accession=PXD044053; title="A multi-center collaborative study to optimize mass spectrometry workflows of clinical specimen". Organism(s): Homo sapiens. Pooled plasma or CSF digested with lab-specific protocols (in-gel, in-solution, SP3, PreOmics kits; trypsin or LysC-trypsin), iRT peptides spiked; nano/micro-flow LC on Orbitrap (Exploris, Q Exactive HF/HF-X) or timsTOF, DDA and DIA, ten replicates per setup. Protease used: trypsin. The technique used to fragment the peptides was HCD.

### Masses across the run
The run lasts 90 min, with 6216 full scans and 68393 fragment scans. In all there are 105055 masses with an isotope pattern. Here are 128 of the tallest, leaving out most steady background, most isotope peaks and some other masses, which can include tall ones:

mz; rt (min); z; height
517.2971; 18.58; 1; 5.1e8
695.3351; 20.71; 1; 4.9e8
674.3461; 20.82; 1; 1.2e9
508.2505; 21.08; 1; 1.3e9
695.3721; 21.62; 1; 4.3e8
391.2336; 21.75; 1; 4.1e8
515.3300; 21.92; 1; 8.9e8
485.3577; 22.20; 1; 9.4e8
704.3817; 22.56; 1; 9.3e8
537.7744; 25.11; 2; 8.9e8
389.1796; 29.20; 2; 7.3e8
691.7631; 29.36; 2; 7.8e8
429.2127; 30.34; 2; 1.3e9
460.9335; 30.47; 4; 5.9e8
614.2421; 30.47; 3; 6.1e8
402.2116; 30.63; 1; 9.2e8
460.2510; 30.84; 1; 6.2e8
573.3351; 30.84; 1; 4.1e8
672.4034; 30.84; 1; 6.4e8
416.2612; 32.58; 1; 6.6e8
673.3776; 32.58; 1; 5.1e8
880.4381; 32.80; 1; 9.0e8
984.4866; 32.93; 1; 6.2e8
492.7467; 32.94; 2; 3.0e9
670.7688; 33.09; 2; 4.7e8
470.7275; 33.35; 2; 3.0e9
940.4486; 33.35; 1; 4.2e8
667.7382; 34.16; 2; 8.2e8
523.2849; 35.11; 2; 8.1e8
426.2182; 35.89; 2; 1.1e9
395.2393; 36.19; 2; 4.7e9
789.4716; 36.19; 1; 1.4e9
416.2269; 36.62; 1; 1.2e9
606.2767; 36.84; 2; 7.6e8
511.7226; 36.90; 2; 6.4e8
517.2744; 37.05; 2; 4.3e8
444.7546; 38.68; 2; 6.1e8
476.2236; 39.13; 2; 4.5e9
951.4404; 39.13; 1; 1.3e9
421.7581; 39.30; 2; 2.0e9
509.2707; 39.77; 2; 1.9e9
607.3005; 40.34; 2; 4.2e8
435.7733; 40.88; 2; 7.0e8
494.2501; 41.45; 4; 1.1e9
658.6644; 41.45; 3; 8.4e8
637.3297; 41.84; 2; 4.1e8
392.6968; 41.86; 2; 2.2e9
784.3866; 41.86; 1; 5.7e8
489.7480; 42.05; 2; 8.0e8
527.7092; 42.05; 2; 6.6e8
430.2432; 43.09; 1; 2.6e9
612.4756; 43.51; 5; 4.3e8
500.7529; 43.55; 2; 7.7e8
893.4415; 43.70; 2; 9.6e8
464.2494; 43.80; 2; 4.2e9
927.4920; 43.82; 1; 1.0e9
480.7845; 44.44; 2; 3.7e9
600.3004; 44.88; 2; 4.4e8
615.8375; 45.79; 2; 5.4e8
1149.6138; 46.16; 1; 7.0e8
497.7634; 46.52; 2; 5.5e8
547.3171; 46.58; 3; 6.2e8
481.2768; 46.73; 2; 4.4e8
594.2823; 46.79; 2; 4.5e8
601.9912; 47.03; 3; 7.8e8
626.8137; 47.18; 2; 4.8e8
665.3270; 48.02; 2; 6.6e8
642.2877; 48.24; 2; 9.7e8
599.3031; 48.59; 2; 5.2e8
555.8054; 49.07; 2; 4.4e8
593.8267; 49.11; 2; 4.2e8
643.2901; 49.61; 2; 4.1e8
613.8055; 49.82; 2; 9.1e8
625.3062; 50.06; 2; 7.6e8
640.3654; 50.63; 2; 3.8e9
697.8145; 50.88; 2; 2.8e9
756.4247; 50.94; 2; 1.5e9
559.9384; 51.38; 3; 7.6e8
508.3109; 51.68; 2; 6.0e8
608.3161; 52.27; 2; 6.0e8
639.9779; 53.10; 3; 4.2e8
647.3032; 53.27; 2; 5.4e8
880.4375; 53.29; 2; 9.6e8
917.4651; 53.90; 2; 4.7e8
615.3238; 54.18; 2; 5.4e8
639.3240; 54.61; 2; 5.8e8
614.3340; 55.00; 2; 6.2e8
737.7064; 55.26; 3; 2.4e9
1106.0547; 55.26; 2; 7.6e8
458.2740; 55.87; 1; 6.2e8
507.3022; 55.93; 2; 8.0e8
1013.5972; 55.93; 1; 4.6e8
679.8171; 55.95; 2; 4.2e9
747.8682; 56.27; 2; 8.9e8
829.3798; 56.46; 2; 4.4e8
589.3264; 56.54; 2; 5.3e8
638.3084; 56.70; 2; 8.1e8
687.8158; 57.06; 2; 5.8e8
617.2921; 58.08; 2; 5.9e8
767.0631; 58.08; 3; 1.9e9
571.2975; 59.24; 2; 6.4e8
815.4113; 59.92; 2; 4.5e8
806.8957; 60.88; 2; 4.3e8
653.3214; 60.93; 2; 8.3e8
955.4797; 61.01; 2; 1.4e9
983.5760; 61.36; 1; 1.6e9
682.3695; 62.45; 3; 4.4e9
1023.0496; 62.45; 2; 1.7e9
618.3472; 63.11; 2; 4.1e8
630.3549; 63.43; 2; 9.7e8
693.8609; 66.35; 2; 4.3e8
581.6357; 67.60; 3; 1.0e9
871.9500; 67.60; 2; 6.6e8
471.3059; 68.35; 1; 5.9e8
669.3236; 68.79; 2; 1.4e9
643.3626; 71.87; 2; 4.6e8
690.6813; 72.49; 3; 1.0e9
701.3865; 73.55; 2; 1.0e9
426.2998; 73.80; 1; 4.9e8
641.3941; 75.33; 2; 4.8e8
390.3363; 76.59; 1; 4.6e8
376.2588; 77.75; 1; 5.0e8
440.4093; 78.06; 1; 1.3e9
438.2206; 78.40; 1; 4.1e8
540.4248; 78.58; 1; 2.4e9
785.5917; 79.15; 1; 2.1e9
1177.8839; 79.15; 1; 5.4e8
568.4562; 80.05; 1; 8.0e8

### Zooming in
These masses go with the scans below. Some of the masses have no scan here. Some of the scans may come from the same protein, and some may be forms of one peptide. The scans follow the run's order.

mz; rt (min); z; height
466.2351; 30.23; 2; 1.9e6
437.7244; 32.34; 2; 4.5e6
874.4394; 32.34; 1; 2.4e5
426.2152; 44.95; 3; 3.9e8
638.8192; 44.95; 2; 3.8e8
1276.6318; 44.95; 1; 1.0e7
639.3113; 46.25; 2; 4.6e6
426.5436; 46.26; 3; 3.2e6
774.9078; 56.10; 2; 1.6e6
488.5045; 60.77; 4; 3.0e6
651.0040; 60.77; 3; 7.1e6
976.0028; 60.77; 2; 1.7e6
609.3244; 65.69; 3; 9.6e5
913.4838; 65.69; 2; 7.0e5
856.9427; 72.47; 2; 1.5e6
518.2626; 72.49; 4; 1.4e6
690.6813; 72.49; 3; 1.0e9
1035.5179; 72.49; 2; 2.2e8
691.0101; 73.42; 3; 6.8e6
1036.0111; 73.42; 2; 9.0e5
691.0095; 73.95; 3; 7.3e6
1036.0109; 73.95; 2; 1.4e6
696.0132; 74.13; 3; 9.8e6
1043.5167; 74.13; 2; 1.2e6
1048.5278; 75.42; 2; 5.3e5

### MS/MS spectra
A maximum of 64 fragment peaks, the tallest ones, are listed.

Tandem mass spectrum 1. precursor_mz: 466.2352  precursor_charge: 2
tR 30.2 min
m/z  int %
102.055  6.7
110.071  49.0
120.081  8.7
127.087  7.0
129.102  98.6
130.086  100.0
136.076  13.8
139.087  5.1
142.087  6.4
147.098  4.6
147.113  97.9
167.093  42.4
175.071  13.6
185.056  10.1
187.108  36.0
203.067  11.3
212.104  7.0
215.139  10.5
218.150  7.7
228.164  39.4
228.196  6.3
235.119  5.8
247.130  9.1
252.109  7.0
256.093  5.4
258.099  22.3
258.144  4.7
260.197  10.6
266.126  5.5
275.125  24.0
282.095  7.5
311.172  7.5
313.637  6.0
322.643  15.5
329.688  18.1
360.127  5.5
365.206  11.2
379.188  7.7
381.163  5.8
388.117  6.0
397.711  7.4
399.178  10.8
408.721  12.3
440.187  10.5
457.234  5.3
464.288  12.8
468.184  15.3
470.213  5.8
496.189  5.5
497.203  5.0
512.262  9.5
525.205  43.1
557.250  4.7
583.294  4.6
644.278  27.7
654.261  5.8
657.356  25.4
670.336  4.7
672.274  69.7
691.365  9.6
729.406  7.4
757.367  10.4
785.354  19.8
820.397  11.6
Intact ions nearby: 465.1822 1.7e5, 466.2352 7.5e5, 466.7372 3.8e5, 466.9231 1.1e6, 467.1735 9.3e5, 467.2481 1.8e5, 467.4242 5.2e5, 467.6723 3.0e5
Sequence: DSAH[Carbamidomethyl]GFLK
Match probability: 90%
Annotation:
  130.086 y1-NH3
  129.102 y1-H2O
  147.113 y1
  672.274 b6
  110.071 immonium H
  525.205 b5
  644.278 a6
  785.354 b7
  329.688 y5²⁺
  468.184 b4
  175.071 a2
  464.288 y4
  408.721 y7²⁺
  203.067 b2
  365.206 y6²⁺
  399.178 internal H[Carbamidomethyl]GF
  260.197 y2
  440.187 a4
  757.367 a7
  185.056 b2-H2O
  512.262 internal H[Carbamidomethyl]GFL
  120.081 immonium F
  729.406 y6
  252.109 internal H[Carbamidomethyl]G
  470.213 internal AH[Carbamidomethyl]GF
  654.261 b6-H2O
  266.126 internal AH[Carbamidomethyl]
  256.093 b3-H2O
  457.234 precursor-H2O²⁺

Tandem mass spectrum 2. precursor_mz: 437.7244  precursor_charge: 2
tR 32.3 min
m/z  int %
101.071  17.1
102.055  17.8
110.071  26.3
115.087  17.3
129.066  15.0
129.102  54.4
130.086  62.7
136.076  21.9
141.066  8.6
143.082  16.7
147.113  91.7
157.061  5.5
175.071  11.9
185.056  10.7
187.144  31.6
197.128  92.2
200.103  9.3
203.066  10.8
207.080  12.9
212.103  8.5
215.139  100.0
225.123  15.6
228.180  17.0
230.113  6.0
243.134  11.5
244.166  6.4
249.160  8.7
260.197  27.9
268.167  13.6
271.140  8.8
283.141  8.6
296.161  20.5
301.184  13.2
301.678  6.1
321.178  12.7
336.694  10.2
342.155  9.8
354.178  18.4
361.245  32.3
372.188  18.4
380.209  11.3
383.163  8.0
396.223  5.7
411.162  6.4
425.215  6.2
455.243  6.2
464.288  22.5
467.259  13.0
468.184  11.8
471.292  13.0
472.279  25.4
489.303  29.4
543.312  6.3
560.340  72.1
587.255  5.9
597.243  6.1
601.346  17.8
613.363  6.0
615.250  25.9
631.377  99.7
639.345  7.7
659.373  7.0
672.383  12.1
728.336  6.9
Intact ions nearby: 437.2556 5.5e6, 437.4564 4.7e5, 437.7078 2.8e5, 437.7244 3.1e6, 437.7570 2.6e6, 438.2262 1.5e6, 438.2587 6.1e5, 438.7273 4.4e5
Compared with scan 1, the neutral mass is about 57.02 Da lighter. The peaks in common include that scan's b2, y1, y2 and y4. Moved by the same mass: scan 1's b4 to 411.162, b5 to 468.184, b6 to 615.250, b7 to 728.336, y6 to 672.383.
Sequence: DSAHGFLK
Match probability: 99%
Annotation:
  147.113 y1
  130.086 y1-NH3
  129.102 y1-H2O
  260.197 y2
  110.071 immonium H
  615.250 b6
  464.288 y4
  601.346 y5
  672.383 y6
  175.071 a2
  468.184 b5
  380.209 y7²⁺
  203.066 b2
  185.056 b2-H2O
  336.694 y6²⁺
  342.155 internal HGF
  728.336 b7
  411.162 b4
  455.243 internal HGFL
  597.243 b6-H2O
  587.255 a6

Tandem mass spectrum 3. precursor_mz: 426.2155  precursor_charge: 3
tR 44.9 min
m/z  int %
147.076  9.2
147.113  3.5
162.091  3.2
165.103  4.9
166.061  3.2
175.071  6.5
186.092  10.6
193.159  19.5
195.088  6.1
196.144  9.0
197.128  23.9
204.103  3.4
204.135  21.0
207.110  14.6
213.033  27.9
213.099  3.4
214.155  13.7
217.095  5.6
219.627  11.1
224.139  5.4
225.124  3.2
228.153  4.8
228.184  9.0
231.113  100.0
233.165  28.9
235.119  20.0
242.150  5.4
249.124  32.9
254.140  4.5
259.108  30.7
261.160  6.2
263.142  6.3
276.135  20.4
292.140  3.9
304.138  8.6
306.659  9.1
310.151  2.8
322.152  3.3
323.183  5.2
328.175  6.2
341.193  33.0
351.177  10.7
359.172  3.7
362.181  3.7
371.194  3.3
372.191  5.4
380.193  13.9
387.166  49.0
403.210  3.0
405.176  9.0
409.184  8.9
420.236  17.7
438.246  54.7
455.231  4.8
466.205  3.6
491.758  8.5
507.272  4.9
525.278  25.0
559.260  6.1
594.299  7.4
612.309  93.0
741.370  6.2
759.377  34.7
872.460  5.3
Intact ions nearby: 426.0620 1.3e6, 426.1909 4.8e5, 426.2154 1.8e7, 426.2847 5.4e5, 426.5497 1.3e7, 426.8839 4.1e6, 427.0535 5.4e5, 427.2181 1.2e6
Sequence: EFQLFSSPHGK
Match probability: 99%
Annotation:
  612.309 y6
  438.246 y4
  387.166 b3-H2O
  759.377 y7
  341.193 y3
  249.124 a2
  259.108 b2-H2O
  233.165 internal LF-CO
  525.278 y5
  204.135 y2
  276.135 internal FQ
  235.119 internal PH
  420.236 y4-H2O
  380.193 y7²⁺
  214.155 internal QL-CO
  219.627 y4²⁺
  147.076 internal SS-CO
  306.659 y6²⁺
  405.176 b3
  409.184 internal SSPH
  304.138 internal SPH-H2O
  491.758 y9-H2O²⁺
  594.299 y6-H2O
  175.071 internal SS
  263.142 y5²⁺
  261.160 internal LF
  741.370 y7-H2O
  195.088 internal HG
  242.150 internal QL
  872.460 y8
  323.183 y3-H2O
  507.272 y5-H2O
  254.140 y5-H2O²⁺
  292.140 internal PHG
  147.113 y1
  322.152 internal SPH

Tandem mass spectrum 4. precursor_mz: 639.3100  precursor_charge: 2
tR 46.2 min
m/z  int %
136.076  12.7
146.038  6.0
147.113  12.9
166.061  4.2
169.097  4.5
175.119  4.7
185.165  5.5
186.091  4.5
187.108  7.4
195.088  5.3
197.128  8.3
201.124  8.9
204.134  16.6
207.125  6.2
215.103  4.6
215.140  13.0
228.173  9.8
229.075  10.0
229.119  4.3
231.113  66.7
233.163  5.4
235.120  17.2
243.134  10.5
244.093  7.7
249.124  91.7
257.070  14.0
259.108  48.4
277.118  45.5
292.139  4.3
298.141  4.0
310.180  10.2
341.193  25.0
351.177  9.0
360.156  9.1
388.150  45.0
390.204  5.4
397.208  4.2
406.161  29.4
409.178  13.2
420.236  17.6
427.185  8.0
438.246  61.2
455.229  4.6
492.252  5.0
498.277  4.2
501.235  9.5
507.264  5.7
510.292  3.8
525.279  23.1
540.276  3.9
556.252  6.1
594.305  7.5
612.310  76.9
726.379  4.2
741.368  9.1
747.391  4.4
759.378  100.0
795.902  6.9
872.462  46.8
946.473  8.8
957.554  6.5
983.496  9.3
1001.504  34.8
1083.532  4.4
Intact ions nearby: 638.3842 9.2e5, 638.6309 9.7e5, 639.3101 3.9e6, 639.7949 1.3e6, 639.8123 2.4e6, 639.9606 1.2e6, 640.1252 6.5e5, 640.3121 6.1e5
Against scan 3, the neutral mass is about 0.98 Da heavier. Shared peaks include scan 3's y1, y2, y3, y4, y5, y6, y7 and y8. Shifted by that mass: that scan's b3 to 406.161.
Sequence: EFQ[Deamidated]LFSSPHGK
Match probability: 99%
Annotation:
  759.378 y7
  249.124 a2
  612.310 y6
  438.246 y4
  259.108 b2-H2O
  872.462 y8
  277.118 b2
  388.150 b3-H2O
  1001.504 y9
  406.161 b3
  341.193 y3
  525.279 y5
  420.236 y4-H2O
  235.120 internal PH
  204.134 y2
  215.140 internal Q[Deamidated]L-CO
  147.113 y1
  243.134 internal Q[Deamidated]L
  501.235 b4-H2O
  983.496 y9-H2O
  741.368 y7-H2O
  594.305 y6-H2O
  187.108 y2-NH3
  207.125 internal PH-CO
  507.264 y5-H2O
  390.204 internal FQ[Deamidated]L
  195.088 internal HG
  492.252 y9-H2O²⁺
  292.139 internal PHG

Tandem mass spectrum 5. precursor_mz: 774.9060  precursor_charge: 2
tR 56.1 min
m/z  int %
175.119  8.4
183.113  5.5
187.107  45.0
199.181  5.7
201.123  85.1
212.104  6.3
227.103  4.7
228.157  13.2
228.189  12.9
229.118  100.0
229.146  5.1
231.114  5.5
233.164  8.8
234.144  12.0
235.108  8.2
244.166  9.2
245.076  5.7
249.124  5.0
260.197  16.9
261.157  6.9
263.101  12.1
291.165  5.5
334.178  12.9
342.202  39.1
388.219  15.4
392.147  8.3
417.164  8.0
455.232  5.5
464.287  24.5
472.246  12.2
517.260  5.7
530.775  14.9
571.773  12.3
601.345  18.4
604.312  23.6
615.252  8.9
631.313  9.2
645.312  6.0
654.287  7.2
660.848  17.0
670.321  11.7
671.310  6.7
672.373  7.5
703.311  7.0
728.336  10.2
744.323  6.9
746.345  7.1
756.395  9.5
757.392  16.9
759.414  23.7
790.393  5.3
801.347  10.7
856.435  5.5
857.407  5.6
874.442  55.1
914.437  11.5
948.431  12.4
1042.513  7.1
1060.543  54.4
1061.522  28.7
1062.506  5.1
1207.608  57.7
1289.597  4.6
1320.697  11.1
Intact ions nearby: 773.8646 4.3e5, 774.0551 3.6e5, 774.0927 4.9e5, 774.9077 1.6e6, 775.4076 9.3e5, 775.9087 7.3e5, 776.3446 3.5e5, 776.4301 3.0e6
Against scan 2, the neutral mass is about 674.36 Da heavier. The peaks in common include scan 2's y2, y4 and y5.
Sequence: DLLFK[Carboxymethyl]DSAHGFLK
Match probability: 75%
Alternative assignments: none of these (confidence 25%)
Annotation:
  229.118 b2
  201.123 a2
  1207.608 y10
  874.442 y8
  1060.543 y9
  342.202 b3
  464.287 y4
  759.414 y7
  604.312 y10²⁺
  601.345 y5
  660.848 y11²⁺
  260.197 y2
  530.775 y9²⁺
  334.178 internal FK[Carboxymethyl]
  571.773 b10²⁺
  1320.697 y11
  645.312 b11²⁺
  857.407 y8-NH3
  856.435 y8-H2O
  790.393 b6

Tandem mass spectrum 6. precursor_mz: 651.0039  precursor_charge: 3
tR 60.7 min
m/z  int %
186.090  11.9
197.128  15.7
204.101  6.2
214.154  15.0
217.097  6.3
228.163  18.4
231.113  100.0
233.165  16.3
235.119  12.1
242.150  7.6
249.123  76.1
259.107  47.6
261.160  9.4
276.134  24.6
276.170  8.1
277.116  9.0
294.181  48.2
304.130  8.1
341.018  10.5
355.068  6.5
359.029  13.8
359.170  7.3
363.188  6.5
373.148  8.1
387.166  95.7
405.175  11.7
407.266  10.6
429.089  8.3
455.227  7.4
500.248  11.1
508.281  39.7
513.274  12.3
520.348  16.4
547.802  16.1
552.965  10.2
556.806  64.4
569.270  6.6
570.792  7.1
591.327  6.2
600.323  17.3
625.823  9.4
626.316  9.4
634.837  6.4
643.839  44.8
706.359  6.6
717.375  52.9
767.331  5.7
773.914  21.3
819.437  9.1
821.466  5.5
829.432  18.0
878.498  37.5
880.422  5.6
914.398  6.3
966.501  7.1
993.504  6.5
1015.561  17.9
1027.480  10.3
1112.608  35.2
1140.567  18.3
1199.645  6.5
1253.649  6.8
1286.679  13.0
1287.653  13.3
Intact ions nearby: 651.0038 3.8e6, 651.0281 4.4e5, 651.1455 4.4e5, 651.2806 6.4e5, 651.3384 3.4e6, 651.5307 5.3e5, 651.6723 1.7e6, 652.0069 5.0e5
Relative to scan 3, the neutral mass is about 674.37 Da heavier. Recurring here: that scan's b3. Shifted by that mass, divided by the ion's charge: scan 3's y1 to 821.466 (y6 here), y2 to 878.498 (y7 here), y3 to 1015.561 (y8 here), y4 to 1112.608 (y9 here), y4²⁺ to 556.806 (y9²⁺ here).
Sequence: EFQLFSSPHGK[Carboxymethyl]DLLFK
Match probability: 70%
Alternative assignments: none of these (confidence 30%)
Annotation:
  387.166 b3-H2O
  249.123 a2
  556.806 y9²⁺
  717.375 y12²⁺
  294.181 y2
  259.107 b2-H2O
  643.839 y11²⁺
  508.281 y8²⁺
  878.498 y7
  1112.608 y9
  276.134 internal FQ
  773.914 y13²⁺
  829.432 y14-NH3²⁺
  1015.561 y8
  600.323 y10²⁺
  520.348 y4
  233.165 internal LF-CO
  547.802 y9-H2O²⁺
  214.154 internal QL-CO
  1286.679 y11
  235.119 internal PH
  405.175 b3
  500.248 b4-H2O
  407.266 y3
  261.160 internal LF
  277.116 b2
  276.170 y2-H2O
  242.150 internal QL
  1199.645 y10
  634.837 y11-H2O²⁺
  821.466 y6

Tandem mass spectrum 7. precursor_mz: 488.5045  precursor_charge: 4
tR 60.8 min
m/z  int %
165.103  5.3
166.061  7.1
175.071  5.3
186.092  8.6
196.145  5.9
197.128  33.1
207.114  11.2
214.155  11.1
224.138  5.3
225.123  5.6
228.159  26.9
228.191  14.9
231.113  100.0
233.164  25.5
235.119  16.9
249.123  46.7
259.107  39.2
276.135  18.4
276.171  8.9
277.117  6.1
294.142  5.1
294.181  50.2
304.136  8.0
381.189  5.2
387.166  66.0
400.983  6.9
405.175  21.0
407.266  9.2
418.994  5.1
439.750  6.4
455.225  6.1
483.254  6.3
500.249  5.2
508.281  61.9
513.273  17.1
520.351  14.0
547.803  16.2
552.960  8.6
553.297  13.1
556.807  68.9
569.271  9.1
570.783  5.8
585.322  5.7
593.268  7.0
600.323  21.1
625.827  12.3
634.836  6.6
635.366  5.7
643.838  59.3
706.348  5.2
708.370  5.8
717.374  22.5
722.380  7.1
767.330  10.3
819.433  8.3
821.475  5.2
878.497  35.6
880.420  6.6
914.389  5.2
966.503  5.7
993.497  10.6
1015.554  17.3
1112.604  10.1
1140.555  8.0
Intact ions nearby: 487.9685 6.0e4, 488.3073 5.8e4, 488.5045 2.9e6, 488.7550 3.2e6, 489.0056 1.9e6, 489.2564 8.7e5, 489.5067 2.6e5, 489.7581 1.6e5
Compared with scan 3, the neutral mass is about 674.36 Da heavier. Recurring here: that scan's b3. Moved by the same mass, divided by the ion's charge: that scan's y1 to 821.475 (y6 here), y2 to 878.497 (y7 here), y3 to 1015.554 (y8 here), y4 to 1112.604 (y9 here), y4²⁺ to 556.807 (y9²⁺ here).
Sequence: EFQLFSSPHGK[Carboxymethyl]DLLFK
Match probability: 75%
Alternative assignments: none of these (confidence 25%)
Annotation:
  556.807 y9²⁺
  387.166 b3-H2O
  508.281 y8²⁺
  643.838 y11²⁺
  294.181 y2
  249.123 a2
  259.107 b2-H2O
  878.497 y7
  717.374 y12²⁺
  600.323 y10²⁺
  405.175 b3
  276.135 internal FQ
  1015.554 y8
  235.119 internal PH
  547.803 y9-H2O²⁺
  520.351 y4
  1112.604 y9
  407.266 y3
  276.171 y2-H2O
  593.268 internal PHGK[Carboxymethyl]D
  634.836 y11-H2O²⁺
  439.750 y7²⁺
  277.117 b2
  708.370 y12-H2O²⁺
  175.071 internal SS
  821.475 y6
  706.348 internal PHGK[Carboxymethyl]DL
  381.189 internal HGK[Carboxymethyl]
  500.249 b4-H2O

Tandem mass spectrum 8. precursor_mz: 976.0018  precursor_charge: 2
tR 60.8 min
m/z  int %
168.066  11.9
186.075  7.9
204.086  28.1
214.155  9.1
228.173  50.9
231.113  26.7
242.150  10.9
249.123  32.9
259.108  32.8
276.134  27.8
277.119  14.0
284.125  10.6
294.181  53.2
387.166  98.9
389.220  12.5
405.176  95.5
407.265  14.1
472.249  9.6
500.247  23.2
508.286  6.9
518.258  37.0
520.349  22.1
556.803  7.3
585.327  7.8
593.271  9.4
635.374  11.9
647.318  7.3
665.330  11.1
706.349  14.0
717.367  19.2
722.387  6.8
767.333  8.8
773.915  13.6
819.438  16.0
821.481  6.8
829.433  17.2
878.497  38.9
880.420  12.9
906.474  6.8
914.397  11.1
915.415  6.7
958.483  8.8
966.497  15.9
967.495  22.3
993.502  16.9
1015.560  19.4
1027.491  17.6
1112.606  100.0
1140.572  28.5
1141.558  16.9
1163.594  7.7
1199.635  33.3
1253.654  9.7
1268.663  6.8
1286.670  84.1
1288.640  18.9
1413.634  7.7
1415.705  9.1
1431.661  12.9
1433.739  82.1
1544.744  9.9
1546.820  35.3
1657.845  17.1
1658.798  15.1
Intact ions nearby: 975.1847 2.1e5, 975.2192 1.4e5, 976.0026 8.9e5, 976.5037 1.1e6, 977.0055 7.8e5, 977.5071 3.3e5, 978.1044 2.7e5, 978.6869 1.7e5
Against scan 3, the neutral mass is about 674.36 Da heavier. The peaks in common include scan 3's b3. Shifted by that mass, divided by the ion's charge: scan 3's y1 to 821.481 (y6 here), y2 to 878.497 (y7 here), y3 to 1015.560 (y8 here), y4 to 1112.606 (y9 here), y4²⁺ to 556.803 (y9²⁺ here).
Sequence: EFQLFSSPHGK[Carboxymethyl]DLLFK
Match probability: 75%
Alternative assignments: none of these (confidence 25%)
Annotation:
  1112.606 y9
  387.166 b3-H2O
  405.176 b3
  1286.670 y11
  1433.739 y12
  294.181 y2
  878.497 y7
  518.258 b4
  1546.820 y13
  1199.635 y10
  249.123 a2
  259.108 b2-H2O
  276.134 internal FQ
  500.247 b4-H2O
  967.495 precursor-NH3²⁺
  520.349 y4
  1015.560 y8
  717.367 y12²⁺
  829.433 y14-NH3²⁺
  1657.845 b14
  407.265 y3
  706.349 internal PHGK[Carboxymethyl]DL
  277.119 b2
  773.915 y13²⁺
  1431.661 b12
  389.220 internal FQL
  635.374 y5
  665.330 b5
  242.150 internal QL
  1544.744 b13
  214.155 internal QL-CO
  1413.634 b12-H2O
  556.803 y9²⁺
  647.318 b5-H2O
  508.286 y8²⁺
  821.481 y6
  1268.663 y11-H2O

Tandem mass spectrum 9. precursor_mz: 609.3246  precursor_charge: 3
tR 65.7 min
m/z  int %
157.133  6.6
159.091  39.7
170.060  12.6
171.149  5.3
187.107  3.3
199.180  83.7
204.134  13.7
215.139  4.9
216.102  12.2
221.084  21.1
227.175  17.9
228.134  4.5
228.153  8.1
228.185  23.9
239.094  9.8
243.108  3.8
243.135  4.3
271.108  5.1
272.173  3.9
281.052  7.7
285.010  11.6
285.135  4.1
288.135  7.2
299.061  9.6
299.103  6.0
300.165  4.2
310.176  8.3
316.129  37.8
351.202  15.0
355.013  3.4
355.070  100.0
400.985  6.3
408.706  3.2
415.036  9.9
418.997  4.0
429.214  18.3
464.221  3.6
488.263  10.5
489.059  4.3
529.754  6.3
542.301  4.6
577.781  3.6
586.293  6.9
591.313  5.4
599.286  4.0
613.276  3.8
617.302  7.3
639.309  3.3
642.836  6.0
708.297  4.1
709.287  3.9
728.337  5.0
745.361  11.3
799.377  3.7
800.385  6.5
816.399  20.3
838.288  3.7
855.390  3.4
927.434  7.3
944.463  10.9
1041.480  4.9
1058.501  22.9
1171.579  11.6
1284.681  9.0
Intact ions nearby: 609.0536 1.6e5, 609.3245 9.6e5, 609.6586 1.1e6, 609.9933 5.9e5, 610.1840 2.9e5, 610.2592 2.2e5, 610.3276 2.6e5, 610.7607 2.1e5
Sequence: LIWELLNQAQEHFGK
Match probability: 99%
Annotation:
  199.180 a2
  159.091 immonium W
  316.129 internal WE
  1058.501 y9
  816.399 y7
  429.214 internal IWE
  227.175 b2
  351.202 y3
  204.134 y2
  1171.579 y10
  745.361 y6
  944.463 y8
  488.263 y4
  1284.681 y11
  927.434 y8-NH3
  617.302 y5
  288.135 internal WE-CO
  586.293 y10²⁺
  800.385 y13²⁺
  529.754 y9²⁺
  642.836 y11²⁺
  728.337 y6-NH3
  1041.480 y9-NH3
  215.139 internal EL-CO
  542.301 b4
  228.134 internal LN
  243.135 internal EL
  285.135 internal HF
  599.286 y5-H2O
  243.108 internal NQ
  799.377 y7-NH3
  577.781 y10-NH3²⁺
  464.221 y8-NH3²⁺
  187.107 y2-NH3
  408.706 y7²⁺

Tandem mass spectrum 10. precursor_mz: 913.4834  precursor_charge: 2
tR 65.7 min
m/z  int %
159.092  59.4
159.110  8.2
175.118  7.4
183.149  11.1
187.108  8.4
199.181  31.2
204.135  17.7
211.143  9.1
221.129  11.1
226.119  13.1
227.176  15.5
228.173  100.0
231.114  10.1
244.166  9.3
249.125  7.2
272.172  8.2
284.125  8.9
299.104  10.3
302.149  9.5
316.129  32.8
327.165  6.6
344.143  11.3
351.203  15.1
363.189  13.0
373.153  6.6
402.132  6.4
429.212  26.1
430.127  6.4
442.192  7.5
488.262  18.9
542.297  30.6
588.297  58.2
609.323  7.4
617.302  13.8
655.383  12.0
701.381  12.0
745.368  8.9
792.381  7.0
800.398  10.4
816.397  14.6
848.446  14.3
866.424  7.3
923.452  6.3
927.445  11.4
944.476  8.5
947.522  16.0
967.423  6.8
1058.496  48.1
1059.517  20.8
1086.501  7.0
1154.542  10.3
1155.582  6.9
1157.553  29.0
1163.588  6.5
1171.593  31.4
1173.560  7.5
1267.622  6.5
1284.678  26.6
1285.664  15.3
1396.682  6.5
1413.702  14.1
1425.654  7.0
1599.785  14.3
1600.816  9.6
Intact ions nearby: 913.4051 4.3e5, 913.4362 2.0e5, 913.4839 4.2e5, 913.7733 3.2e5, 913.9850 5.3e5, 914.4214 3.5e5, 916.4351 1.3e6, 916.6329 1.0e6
Same neutral mass as scan 9, in a different charge state and at about the same time. Recurring here: scan 9's y5, y6, y7, y8, y9, y10, y11 and y13²⁺.
Sequence: LIWELLNQAQEHFGK
Match probability: 99%
Annotation:
  159.092 immonium W
  1058.496 y9
  316.129 internal WE
  1171.593 y10
  199.181 a2
  542.297 b4
  1284.678 y11
  429.212 internal IWE
  488.262 y4
  204.135 y2
  227.176 b2
  351.203 y3
  816.397 y7
  1599.785 y13
  1413.702 y12
  617.302 y5
  655.383 b5
  927.445 y8-NH3
  800.398 y13²⁺
  1154.542 y10-NH3
  745.368 y6
  944.476 y8
  187.108 y2-NH3
  1267.622 y11-NH3
  1396.682 y12-NH3

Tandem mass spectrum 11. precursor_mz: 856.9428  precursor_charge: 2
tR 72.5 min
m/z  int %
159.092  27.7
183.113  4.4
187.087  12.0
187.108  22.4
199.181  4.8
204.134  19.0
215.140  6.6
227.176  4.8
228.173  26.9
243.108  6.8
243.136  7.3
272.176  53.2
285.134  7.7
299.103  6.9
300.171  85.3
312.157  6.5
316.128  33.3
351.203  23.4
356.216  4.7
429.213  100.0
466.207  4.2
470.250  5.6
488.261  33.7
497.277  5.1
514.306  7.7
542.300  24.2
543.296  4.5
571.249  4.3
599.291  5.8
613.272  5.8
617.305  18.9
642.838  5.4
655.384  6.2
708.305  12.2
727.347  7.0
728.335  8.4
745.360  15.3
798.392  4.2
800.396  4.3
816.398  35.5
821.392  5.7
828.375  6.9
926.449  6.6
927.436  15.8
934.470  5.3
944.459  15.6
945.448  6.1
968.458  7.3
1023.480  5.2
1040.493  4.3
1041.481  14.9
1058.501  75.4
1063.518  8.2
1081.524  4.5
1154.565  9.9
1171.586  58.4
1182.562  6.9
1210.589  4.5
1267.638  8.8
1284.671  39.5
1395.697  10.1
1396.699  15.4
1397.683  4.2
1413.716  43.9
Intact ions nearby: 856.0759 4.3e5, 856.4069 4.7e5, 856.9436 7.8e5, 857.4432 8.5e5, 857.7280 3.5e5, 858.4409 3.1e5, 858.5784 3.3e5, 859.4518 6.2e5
Relative to scan 9, the neutral mass is about 113.08 Da lighter. Shared peaks include that scan's y6, y7, y8, y9, y10, y11, y11²⁺ and y13²⁺. Shifted by that mass: that scan's b4 to 429.213 (b3 here).
Sequence: IWELLNQAQEHFGK
Match probability: 99%
Annotation:
  429.213 b3
  300.171 b2
  1058.501 y9
  1171.586 y10
  272.176 a2
  1413.716 y12
  1284.671 y11
  816.398 y7
  488.261 y4
  316.128 internal WE
  159.092 immonium W
  542.300 b4
  351.203 y3
  187.108 y2-NH3
  204.134 y2
  617.305 y5
  927.436 y8-NH3
  944.459 y8
  1396.699 y12-NH3
  745.360 y6
  1041.481 y9-NH3
  1395.697 y12-H2O
  1154.565 y10-NH3
  1267.638 y11-NH3
  728.335 y6-NH3
  285.134 internal HF
  514.306 a4
  243.136 internal EL
  727.347 y6-H2O
  243.108 internal NQ
  215.140 internal EL-CO
  926.449 y8-H2O
  655.384 b5
  599.291 y5-H2O
  470.250 y4-H2O
  642.838 y11²⁺
  227.176 internal LL
  199.181 internal LL-CO
  356.216 internal ELL
  800.396 y13²⁺
  1040.493 y9-H2O
  466.207 internal AQEH
  798.392 y7-H2O

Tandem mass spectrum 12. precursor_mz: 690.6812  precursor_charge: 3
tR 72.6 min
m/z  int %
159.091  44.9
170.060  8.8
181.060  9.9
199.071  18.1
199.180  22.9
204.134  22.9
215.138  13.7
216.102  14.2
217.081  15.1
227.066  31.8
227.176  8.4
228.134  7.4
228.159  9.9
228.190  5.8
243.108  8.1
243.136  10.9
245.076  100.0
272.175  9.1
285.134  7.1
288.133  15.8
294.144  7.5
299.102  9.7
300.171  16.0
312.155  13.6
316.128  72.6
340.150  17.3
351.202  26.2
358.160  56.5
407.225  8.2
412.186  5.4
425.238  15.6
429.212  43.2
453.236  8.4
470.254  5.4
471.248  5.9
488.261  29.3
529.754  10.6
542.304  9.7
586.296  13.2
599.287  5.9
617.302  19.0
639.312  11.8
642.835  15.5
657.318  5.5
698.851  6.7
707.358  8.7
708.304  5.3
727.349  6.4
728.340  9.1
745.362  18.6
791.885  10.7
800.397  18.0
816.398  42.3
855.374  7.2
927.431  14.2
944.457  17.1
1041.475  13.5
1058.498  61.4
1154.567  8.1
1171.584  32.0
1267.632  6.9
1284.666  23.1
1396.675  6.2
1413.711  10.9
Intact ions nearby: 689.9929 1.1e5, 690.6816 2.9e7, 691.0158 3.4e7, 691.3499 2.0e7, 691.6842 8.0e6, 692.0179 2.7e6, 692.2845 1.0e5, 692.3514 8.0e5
Against scan 10, the neutral mass is about 244.07 Da heavier. Recurring here: scan 10's y6, y7, y8, y9, y10, y11, y12 and y13²⁺. Shifted by that mass: scan 10's b2 to 471.248 (b4 here).
Sequence: EDLIWELLNQAQEHFGK
Match probability: 99%
Annotation:
  245.076 b2
  316.128 internal WE
  1058.498 y9
  358.160 b3
  159.091 immonium W
  429.212 internal IWE
  816.398 y7
  1171.584 y10
  227.066 b2-H2O
  488.261 y4
  351.202 y3
  1284.666 y11
  199.180 internal LI-CO
  204.134 y2
  617.302 y5
  745.362 y6
  800.397 y13²⁺
  340.150 b3-H2O
  944.457 y8
  300.171 internal IW
  288.133 internal WE-CO
  642.835 y11²⁺
  217.081 a2
  927.431 y8-NH3
  1041.475 y9-NH3
  586.296 y10²⁺
  639.312 b5-H2O
  1413.711 y12
  791.885 y13-NH3²⁺
  529.754 y9²⁺
  728.340 y6-NH3
  272.175 internal IW-CO
  707.358 y12²⁺
  453.236 b4-H2O
  227.176 internal LI
  243.108 internal NQ
  228.134 internal LN
  285.134 internal HF
  1267.632 y11-NH3
  698.851 y12-NH3²⁺
  727.349 y6-H2O
  1396.675 y12-NH3
  471.248 b4
  599.287 y5-H2O
  657.318 b5
  470.254 y4-H2O

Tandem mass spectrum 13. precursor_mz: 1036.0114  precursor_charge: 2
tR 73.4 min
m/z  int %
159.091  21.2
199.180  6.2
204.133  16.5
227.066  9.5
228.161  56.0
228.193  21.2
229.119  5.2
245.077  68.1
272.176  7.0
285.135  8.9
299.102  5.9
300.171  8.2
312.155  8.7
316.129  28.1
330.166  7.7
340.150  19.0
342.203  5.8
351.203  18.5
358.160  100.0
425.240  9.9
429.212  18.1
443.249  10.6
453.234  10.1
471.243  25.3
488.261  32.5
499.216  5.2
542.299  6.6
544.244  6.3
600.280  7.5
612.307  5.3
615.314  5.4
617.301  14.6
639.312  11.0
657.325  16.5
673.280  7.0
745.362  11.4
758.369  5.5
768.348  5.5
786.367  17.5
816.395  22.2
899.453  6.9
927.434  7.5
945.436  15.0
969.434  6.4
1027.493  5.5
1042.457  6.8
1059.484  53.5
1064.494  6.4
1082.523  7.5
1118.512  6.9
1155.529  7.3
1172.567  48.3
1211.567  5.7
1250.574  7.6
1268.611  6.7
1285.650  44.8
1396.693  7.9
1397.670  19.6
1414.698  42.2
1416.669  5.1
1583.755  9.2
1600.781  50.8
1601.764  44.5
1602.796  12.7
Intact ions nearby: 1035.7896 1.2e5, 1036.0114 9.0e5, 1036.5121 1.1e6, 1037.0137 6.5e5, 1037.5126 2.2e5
Against scan 12, the neutral mass is about 0.99 Da heavier. The peaks in common include that scan's b4, b5, y2, y3, y4, y5, y6 and y7. Shifted by that mass: that scan's y8 to 945.436, y9 to 1059.484, y10 to 1172.567, y11 to 1285.650, y12 to 1414.698.
Sequence: EDLIWELLNQ[Deamidated]AQEHFGK
Match probability: 98%
Annotation:
  358.160 b3
  245.077 b2
  1059.484 y9
  1600.781 y13
  1172.567 y10
  1285.650 y11
  1414.698 y12
  488.261 y4
  316.129 internal WE
  471.243 b4
  816.395 y7
  159.091 immonium W
  1397.670 y12-NH3
  340.150 b3-H2O
  351.203 y3
  429.212 internal IWE
  786.367 b6
  204.133 y2
  657.325 b5
  945.436 y8
  617.301 y5
  745.362 y6
  639.312 b5-H2O
  443.249 a4
  453.234 b4-H2O
  227.066 b2-H2O
  1583.755 b13
  285.135 internal HF
  300.171 internal IW
  1396.693 y12-H2O
  330.166 a3
  600.280 y5-NH3
  927.434 y8-H2O
  1155.529 y10-NH3
  272.176 internal IW-CO
  899.453 b7
  1042.457 y9-NH3
  1268.611 y11-NH3
  542.299 internal LIWE
  342.203 internal DLI
  758.369 a6
  1027.493 precursor-NH3²⁺
  768.348 b6-H2O
  229.119 internal DL

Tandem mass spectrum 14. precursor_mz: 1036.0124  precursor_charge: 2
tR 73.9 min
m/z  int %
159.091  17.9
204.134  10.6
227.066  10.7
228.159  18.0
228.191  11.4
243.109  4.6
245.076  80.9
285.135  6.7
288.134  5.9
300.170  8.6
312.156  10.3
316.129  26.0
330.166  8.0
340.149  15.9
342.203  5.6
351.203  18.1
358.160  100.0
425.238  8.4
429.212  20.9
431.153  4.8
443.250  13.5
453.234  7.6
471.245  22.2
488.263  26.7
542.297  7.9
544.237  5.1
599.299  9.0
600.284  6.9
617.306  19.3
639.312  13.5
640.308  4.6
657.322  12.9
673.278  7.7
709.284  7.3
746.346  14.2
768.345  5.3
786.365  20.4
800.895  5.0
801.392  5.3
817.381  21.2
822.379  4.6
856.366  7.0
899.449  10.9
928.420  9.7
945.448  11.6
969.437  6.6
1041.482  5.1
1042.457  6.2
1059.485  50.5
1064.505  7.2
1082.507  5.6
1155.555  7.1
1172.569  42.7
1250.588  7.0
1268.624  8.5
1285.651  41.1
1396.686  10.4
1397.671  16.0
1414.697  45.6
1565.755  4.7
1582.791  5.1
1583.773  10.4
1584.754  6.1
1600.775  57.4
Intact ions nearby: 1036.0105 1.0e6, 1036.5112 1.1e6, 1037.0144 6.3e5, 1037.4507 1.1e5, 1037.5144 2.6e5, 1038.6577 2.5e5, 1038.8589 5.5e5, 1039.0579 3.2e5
Same precursor as scan 13. A modification may sit on another residue here, which would move the fragments between the two sites. The peaks in common include that scan's y4, y5, y8, y9, y10, y11, y12 and y13.
Sequence: EDLIWELLNQAQ[Deamidated]EHFGK
Match probability: 99%
Annotation:
  358.160 b3
  245.076 b2
  1600.775 y13
  1059.485 y9
  1414.697 y12
  1172.569 y10
  1285.651 y11
  488.263 y4
  316.129 internal WE
  471.245 b4
  817.381 y7
  429.212 internal IWE
  786.365 b6
  617.306 y5
  351.203 y3
  159.091 immonium W
  1397.671 y12-NH3
  340.149 b3-H2O
  746.346 y6
  639.312 b5-H2O
  443.250 a4
  657.322 b5
  945.448 y8
  899.449 b7
  227.066 b2-H2O
  204.134 y2
  1396.686 y12-H2O
  1583.773 b13
  928.420 y8-NH3
  599.299 y5-H2O
  300.170 internal IW
  1268.624 y11-NH3
  330.166 a3
  542.297 internal LIWE
  453.234 b4-H2O
  600.284 y5-NH3
  285.135 internal HF
  1042.457 y9-NH3
  288.134 internal WE-CO
  342.203 internal DLI
  801.392 y13²⁺ iso1
  1041.482 y9-H2O
  800.895 y13²⁺
  1565.755 b13-H2O
  243.109 internal NQ

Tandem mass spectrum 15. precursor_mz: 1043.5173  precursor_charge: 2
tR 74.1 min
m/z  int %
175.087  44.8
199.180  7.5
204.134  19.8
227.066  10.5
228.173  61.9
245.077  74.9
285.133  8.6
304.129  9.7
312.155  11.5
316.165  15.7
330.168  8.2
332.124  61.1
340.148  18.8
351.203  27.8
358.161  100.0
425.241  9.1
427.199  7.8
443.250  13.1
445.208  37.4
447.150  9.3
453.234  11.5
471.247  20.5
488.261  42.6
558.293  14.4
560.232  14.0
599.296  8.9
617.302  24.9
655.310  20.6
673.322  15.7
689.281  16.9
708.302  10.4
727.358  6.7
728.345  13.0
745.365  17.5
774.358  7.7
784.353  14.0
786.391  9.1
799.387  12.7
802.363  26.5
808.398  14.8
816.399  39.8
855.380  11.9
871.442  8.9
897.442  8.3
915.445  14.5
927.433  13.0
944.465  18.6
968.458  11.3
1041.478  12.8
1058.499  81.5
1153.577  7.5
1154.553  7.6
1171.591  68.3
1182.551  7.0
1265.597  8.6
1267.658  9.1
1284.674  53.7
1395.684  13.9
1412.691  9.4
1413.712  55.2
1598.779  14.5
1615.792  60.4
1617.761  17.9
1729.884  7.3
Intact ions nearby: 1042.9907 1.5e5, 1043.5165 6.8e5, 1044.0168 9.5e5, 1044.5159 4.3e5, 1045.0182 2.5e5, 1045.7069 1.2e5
Relative to scan 12, the neutral mass is about 16.00 Da heavier. The peaks in common include scan 12's y5, y6, y7, y8, y9, y10, y11 and y12. Moved by the same mass, divided by the ion's charge: that scan's b5 to 673.322, y13²⁺ to 808.398.
Sequence: EDLIW[Oxidation]ELLNQAQEHFGK
Match probability: 90%
Annotation:
  358.161 b3
  1058.499 y9
  245.077 b2
  1171.591 y10
  332.124 internal W[Oxidation]E
  1615.792 y13
  1413.712 y12
  1284.674 y11
  488.261 y4
  816.399 y7
  445.208 internal IW[Oxidation]E
  351.203 y3
  802.363 b6
  617.302 y5
  655.310 b5-H2O
  471.247 b4
  204.134 y2
  340.148 b3-H2O
  944.465 y8
  745.365 y6
  673.322 b5
  316.165 internal IW[Oxidation]
  808.398 y13²⁺
  915.445 b7
  1598.779 b13
  558.293 internal LIW[Oxidation]E
  784.353 b6-H2O
  1395.684 y12-H2O
  443.250 a4
  728.345 y6-NH3
  927.433 y8-NH3
  1041.478 y9-NH3
  453.234 b4-H2O
  227.066 b2-H2O
  304.129 internal W[Oxidation]E-CO
  1267.658 y11-NH3
  599.296 y5-H2O
  285.133 internal HF
  897.442 b7-H2O
  330.168 a3
  427.199 internal IW[Oxidation]E-H2O
  1154.553 y10-NH3
  1153.577 y10-H2O
  727.358 y6-H2O

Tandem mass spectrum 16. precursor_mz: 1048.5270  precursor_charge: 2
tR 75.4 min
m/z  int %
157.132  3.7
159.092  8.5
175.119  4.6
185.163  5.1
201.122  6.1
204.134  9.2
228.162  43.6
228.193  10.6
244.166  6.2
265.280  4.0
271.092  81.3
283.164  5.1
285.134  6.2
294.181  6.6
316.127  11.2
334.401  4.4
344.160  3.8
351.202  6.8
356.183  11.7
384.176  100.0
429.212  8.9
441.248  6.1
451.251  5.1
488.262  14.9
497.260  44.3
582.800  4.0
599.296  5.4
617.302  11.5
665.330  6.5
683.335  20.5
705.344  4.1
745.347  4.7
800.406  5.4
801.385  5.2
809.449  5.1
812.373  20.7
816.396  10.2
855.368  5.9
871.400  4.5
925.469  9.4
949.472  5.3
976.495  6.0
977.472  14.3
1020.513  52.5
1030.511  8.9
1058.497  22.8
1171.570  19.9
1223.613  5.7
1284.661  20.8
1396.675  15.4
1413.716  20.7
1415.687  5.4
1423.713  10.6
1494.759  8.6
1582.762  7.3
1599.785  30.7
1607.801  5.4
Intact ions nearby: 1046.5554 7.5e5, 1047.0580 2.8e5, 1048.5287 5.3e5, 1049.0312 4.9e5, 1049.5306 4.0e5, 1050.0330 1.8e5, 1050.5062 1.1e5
Against scan 12, the neutral mass is about 26.02 Da heavier. Shared peaks include scan 12's y4, y5, y7, y9, y10, y11, y12 and y13²⁺. Moved by the same mass: scan 12's b2 to 271.092, b3 to 384.176, b4 to 497.260, b5 to 683.335.
Sequence: [Delta:H(2)C(2)]-EDLIWELLNQAQEHFGK
Match probability: 90%
Annotation:
  384.176 b3
  271.092 b2
  497.260 b4
  1599.785 y13
  1058.497 y9
  1284.661 y11
  1413.716 y12
  812.373 b6
  683.335 b5
  1171.570 y10
  1396.675 y12-NH3
  488.262 y4
  356.183 a3
  617.302 y5
  316.127 internal WE
  816.396 y7
  925.469 b7
  204.134 y2
  429.212 internal IWE
  159.092 immonium W
  1582.762 y13-NH3
  351.202 y3
  665.330 b5-H2O
  285.134 internal HF
  800.406 y13²⁺
  599.296 y5-H2O

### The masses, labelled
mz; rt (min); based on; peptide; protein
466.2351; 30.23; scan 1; DSAH[Carbamidomethyl]GFLK; TF
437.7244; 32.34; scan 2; DSAHGFLK; TF
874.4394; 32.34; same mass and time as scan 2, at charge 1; DSAHGFLK; TF
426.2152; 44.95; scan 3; EFQLFSSPHGK; TF
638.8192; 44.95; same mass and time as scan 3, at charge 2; EFQLFSSPHGK; TF
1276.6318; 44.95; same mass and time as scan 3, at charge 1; EFQLFSSPHGK; TF
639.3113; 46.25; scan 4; EFQ[Deamidated]LFSSPHGK; TF
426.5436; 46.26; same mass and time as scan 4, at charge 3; EFQ[Deamidated]LFSSPHGK; TF
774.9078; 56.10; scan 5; DLLFK[Carboxymethyl]DSAHGFLK (uncertain); TF, if the peptide is right
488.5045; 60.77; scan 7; EFQLFSSPHGK[Carboxymethyl]DLLFK (uncertain); TF, if the peptide is right
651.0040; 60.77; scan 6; EFQLFSSPHGK[Carboxymethyl]DLLFK (uncertain); TF, if the peptide is right
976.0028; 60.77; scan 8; EFQLFSSPHGK[Carboxymethyl]DLLFK (uncertain); TF, if the peptide is right
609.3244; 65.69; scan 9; LIWELLNQAQEHFGK; TF
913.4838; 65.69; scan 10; LIWELLNQAQEHFGK; TF
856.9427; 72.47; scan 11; IWELLNQAQEHFGK; TF
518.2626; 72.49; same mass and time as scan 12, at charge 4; EDLIWELLNQAQEHFGK; TF
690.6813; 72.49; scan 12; EDLIWELLNQAQEHFGK; TF
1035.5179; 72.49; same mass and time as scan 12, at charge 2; EDLIWELLNQAQEHFGK; TF
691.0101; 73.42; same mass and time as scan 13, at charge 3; EDLIWELLNQ[Deamidated]AQEHFGK; TF
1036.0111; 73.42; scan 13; EDLIWELLNQ[Deamidated]AQEHFGK; TF
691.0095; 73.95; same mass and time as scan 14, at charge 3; EDLIWELLNQAQ[Deamidated]EHFGK; TF
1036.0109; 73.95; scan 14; EDLIWELLNQAQ[Deamidated]EHFGK; TF
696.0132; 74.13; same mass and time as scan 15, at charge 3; EDLIW[Oxidation]ELLNQAQEHFGK; TF
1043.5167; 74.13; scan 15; EDLIW[Oxidation]ELLNQAQEHFGK; TF
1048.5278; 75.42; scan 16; [Delta:H(2)C(2)]-EDLIWELLNQAQEHFGK; TF

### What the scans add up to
- Scans 1, 2, 3, 4, 9, 10, 11, 12, 13, 14, 15 and 16: 5 peptides of Serotransferrin (TF, P02787). These scans cover residues 279-295, 300-310 and 316-323 of its 698 residues. Scans 5, 6, 7 and 8 may belong here too.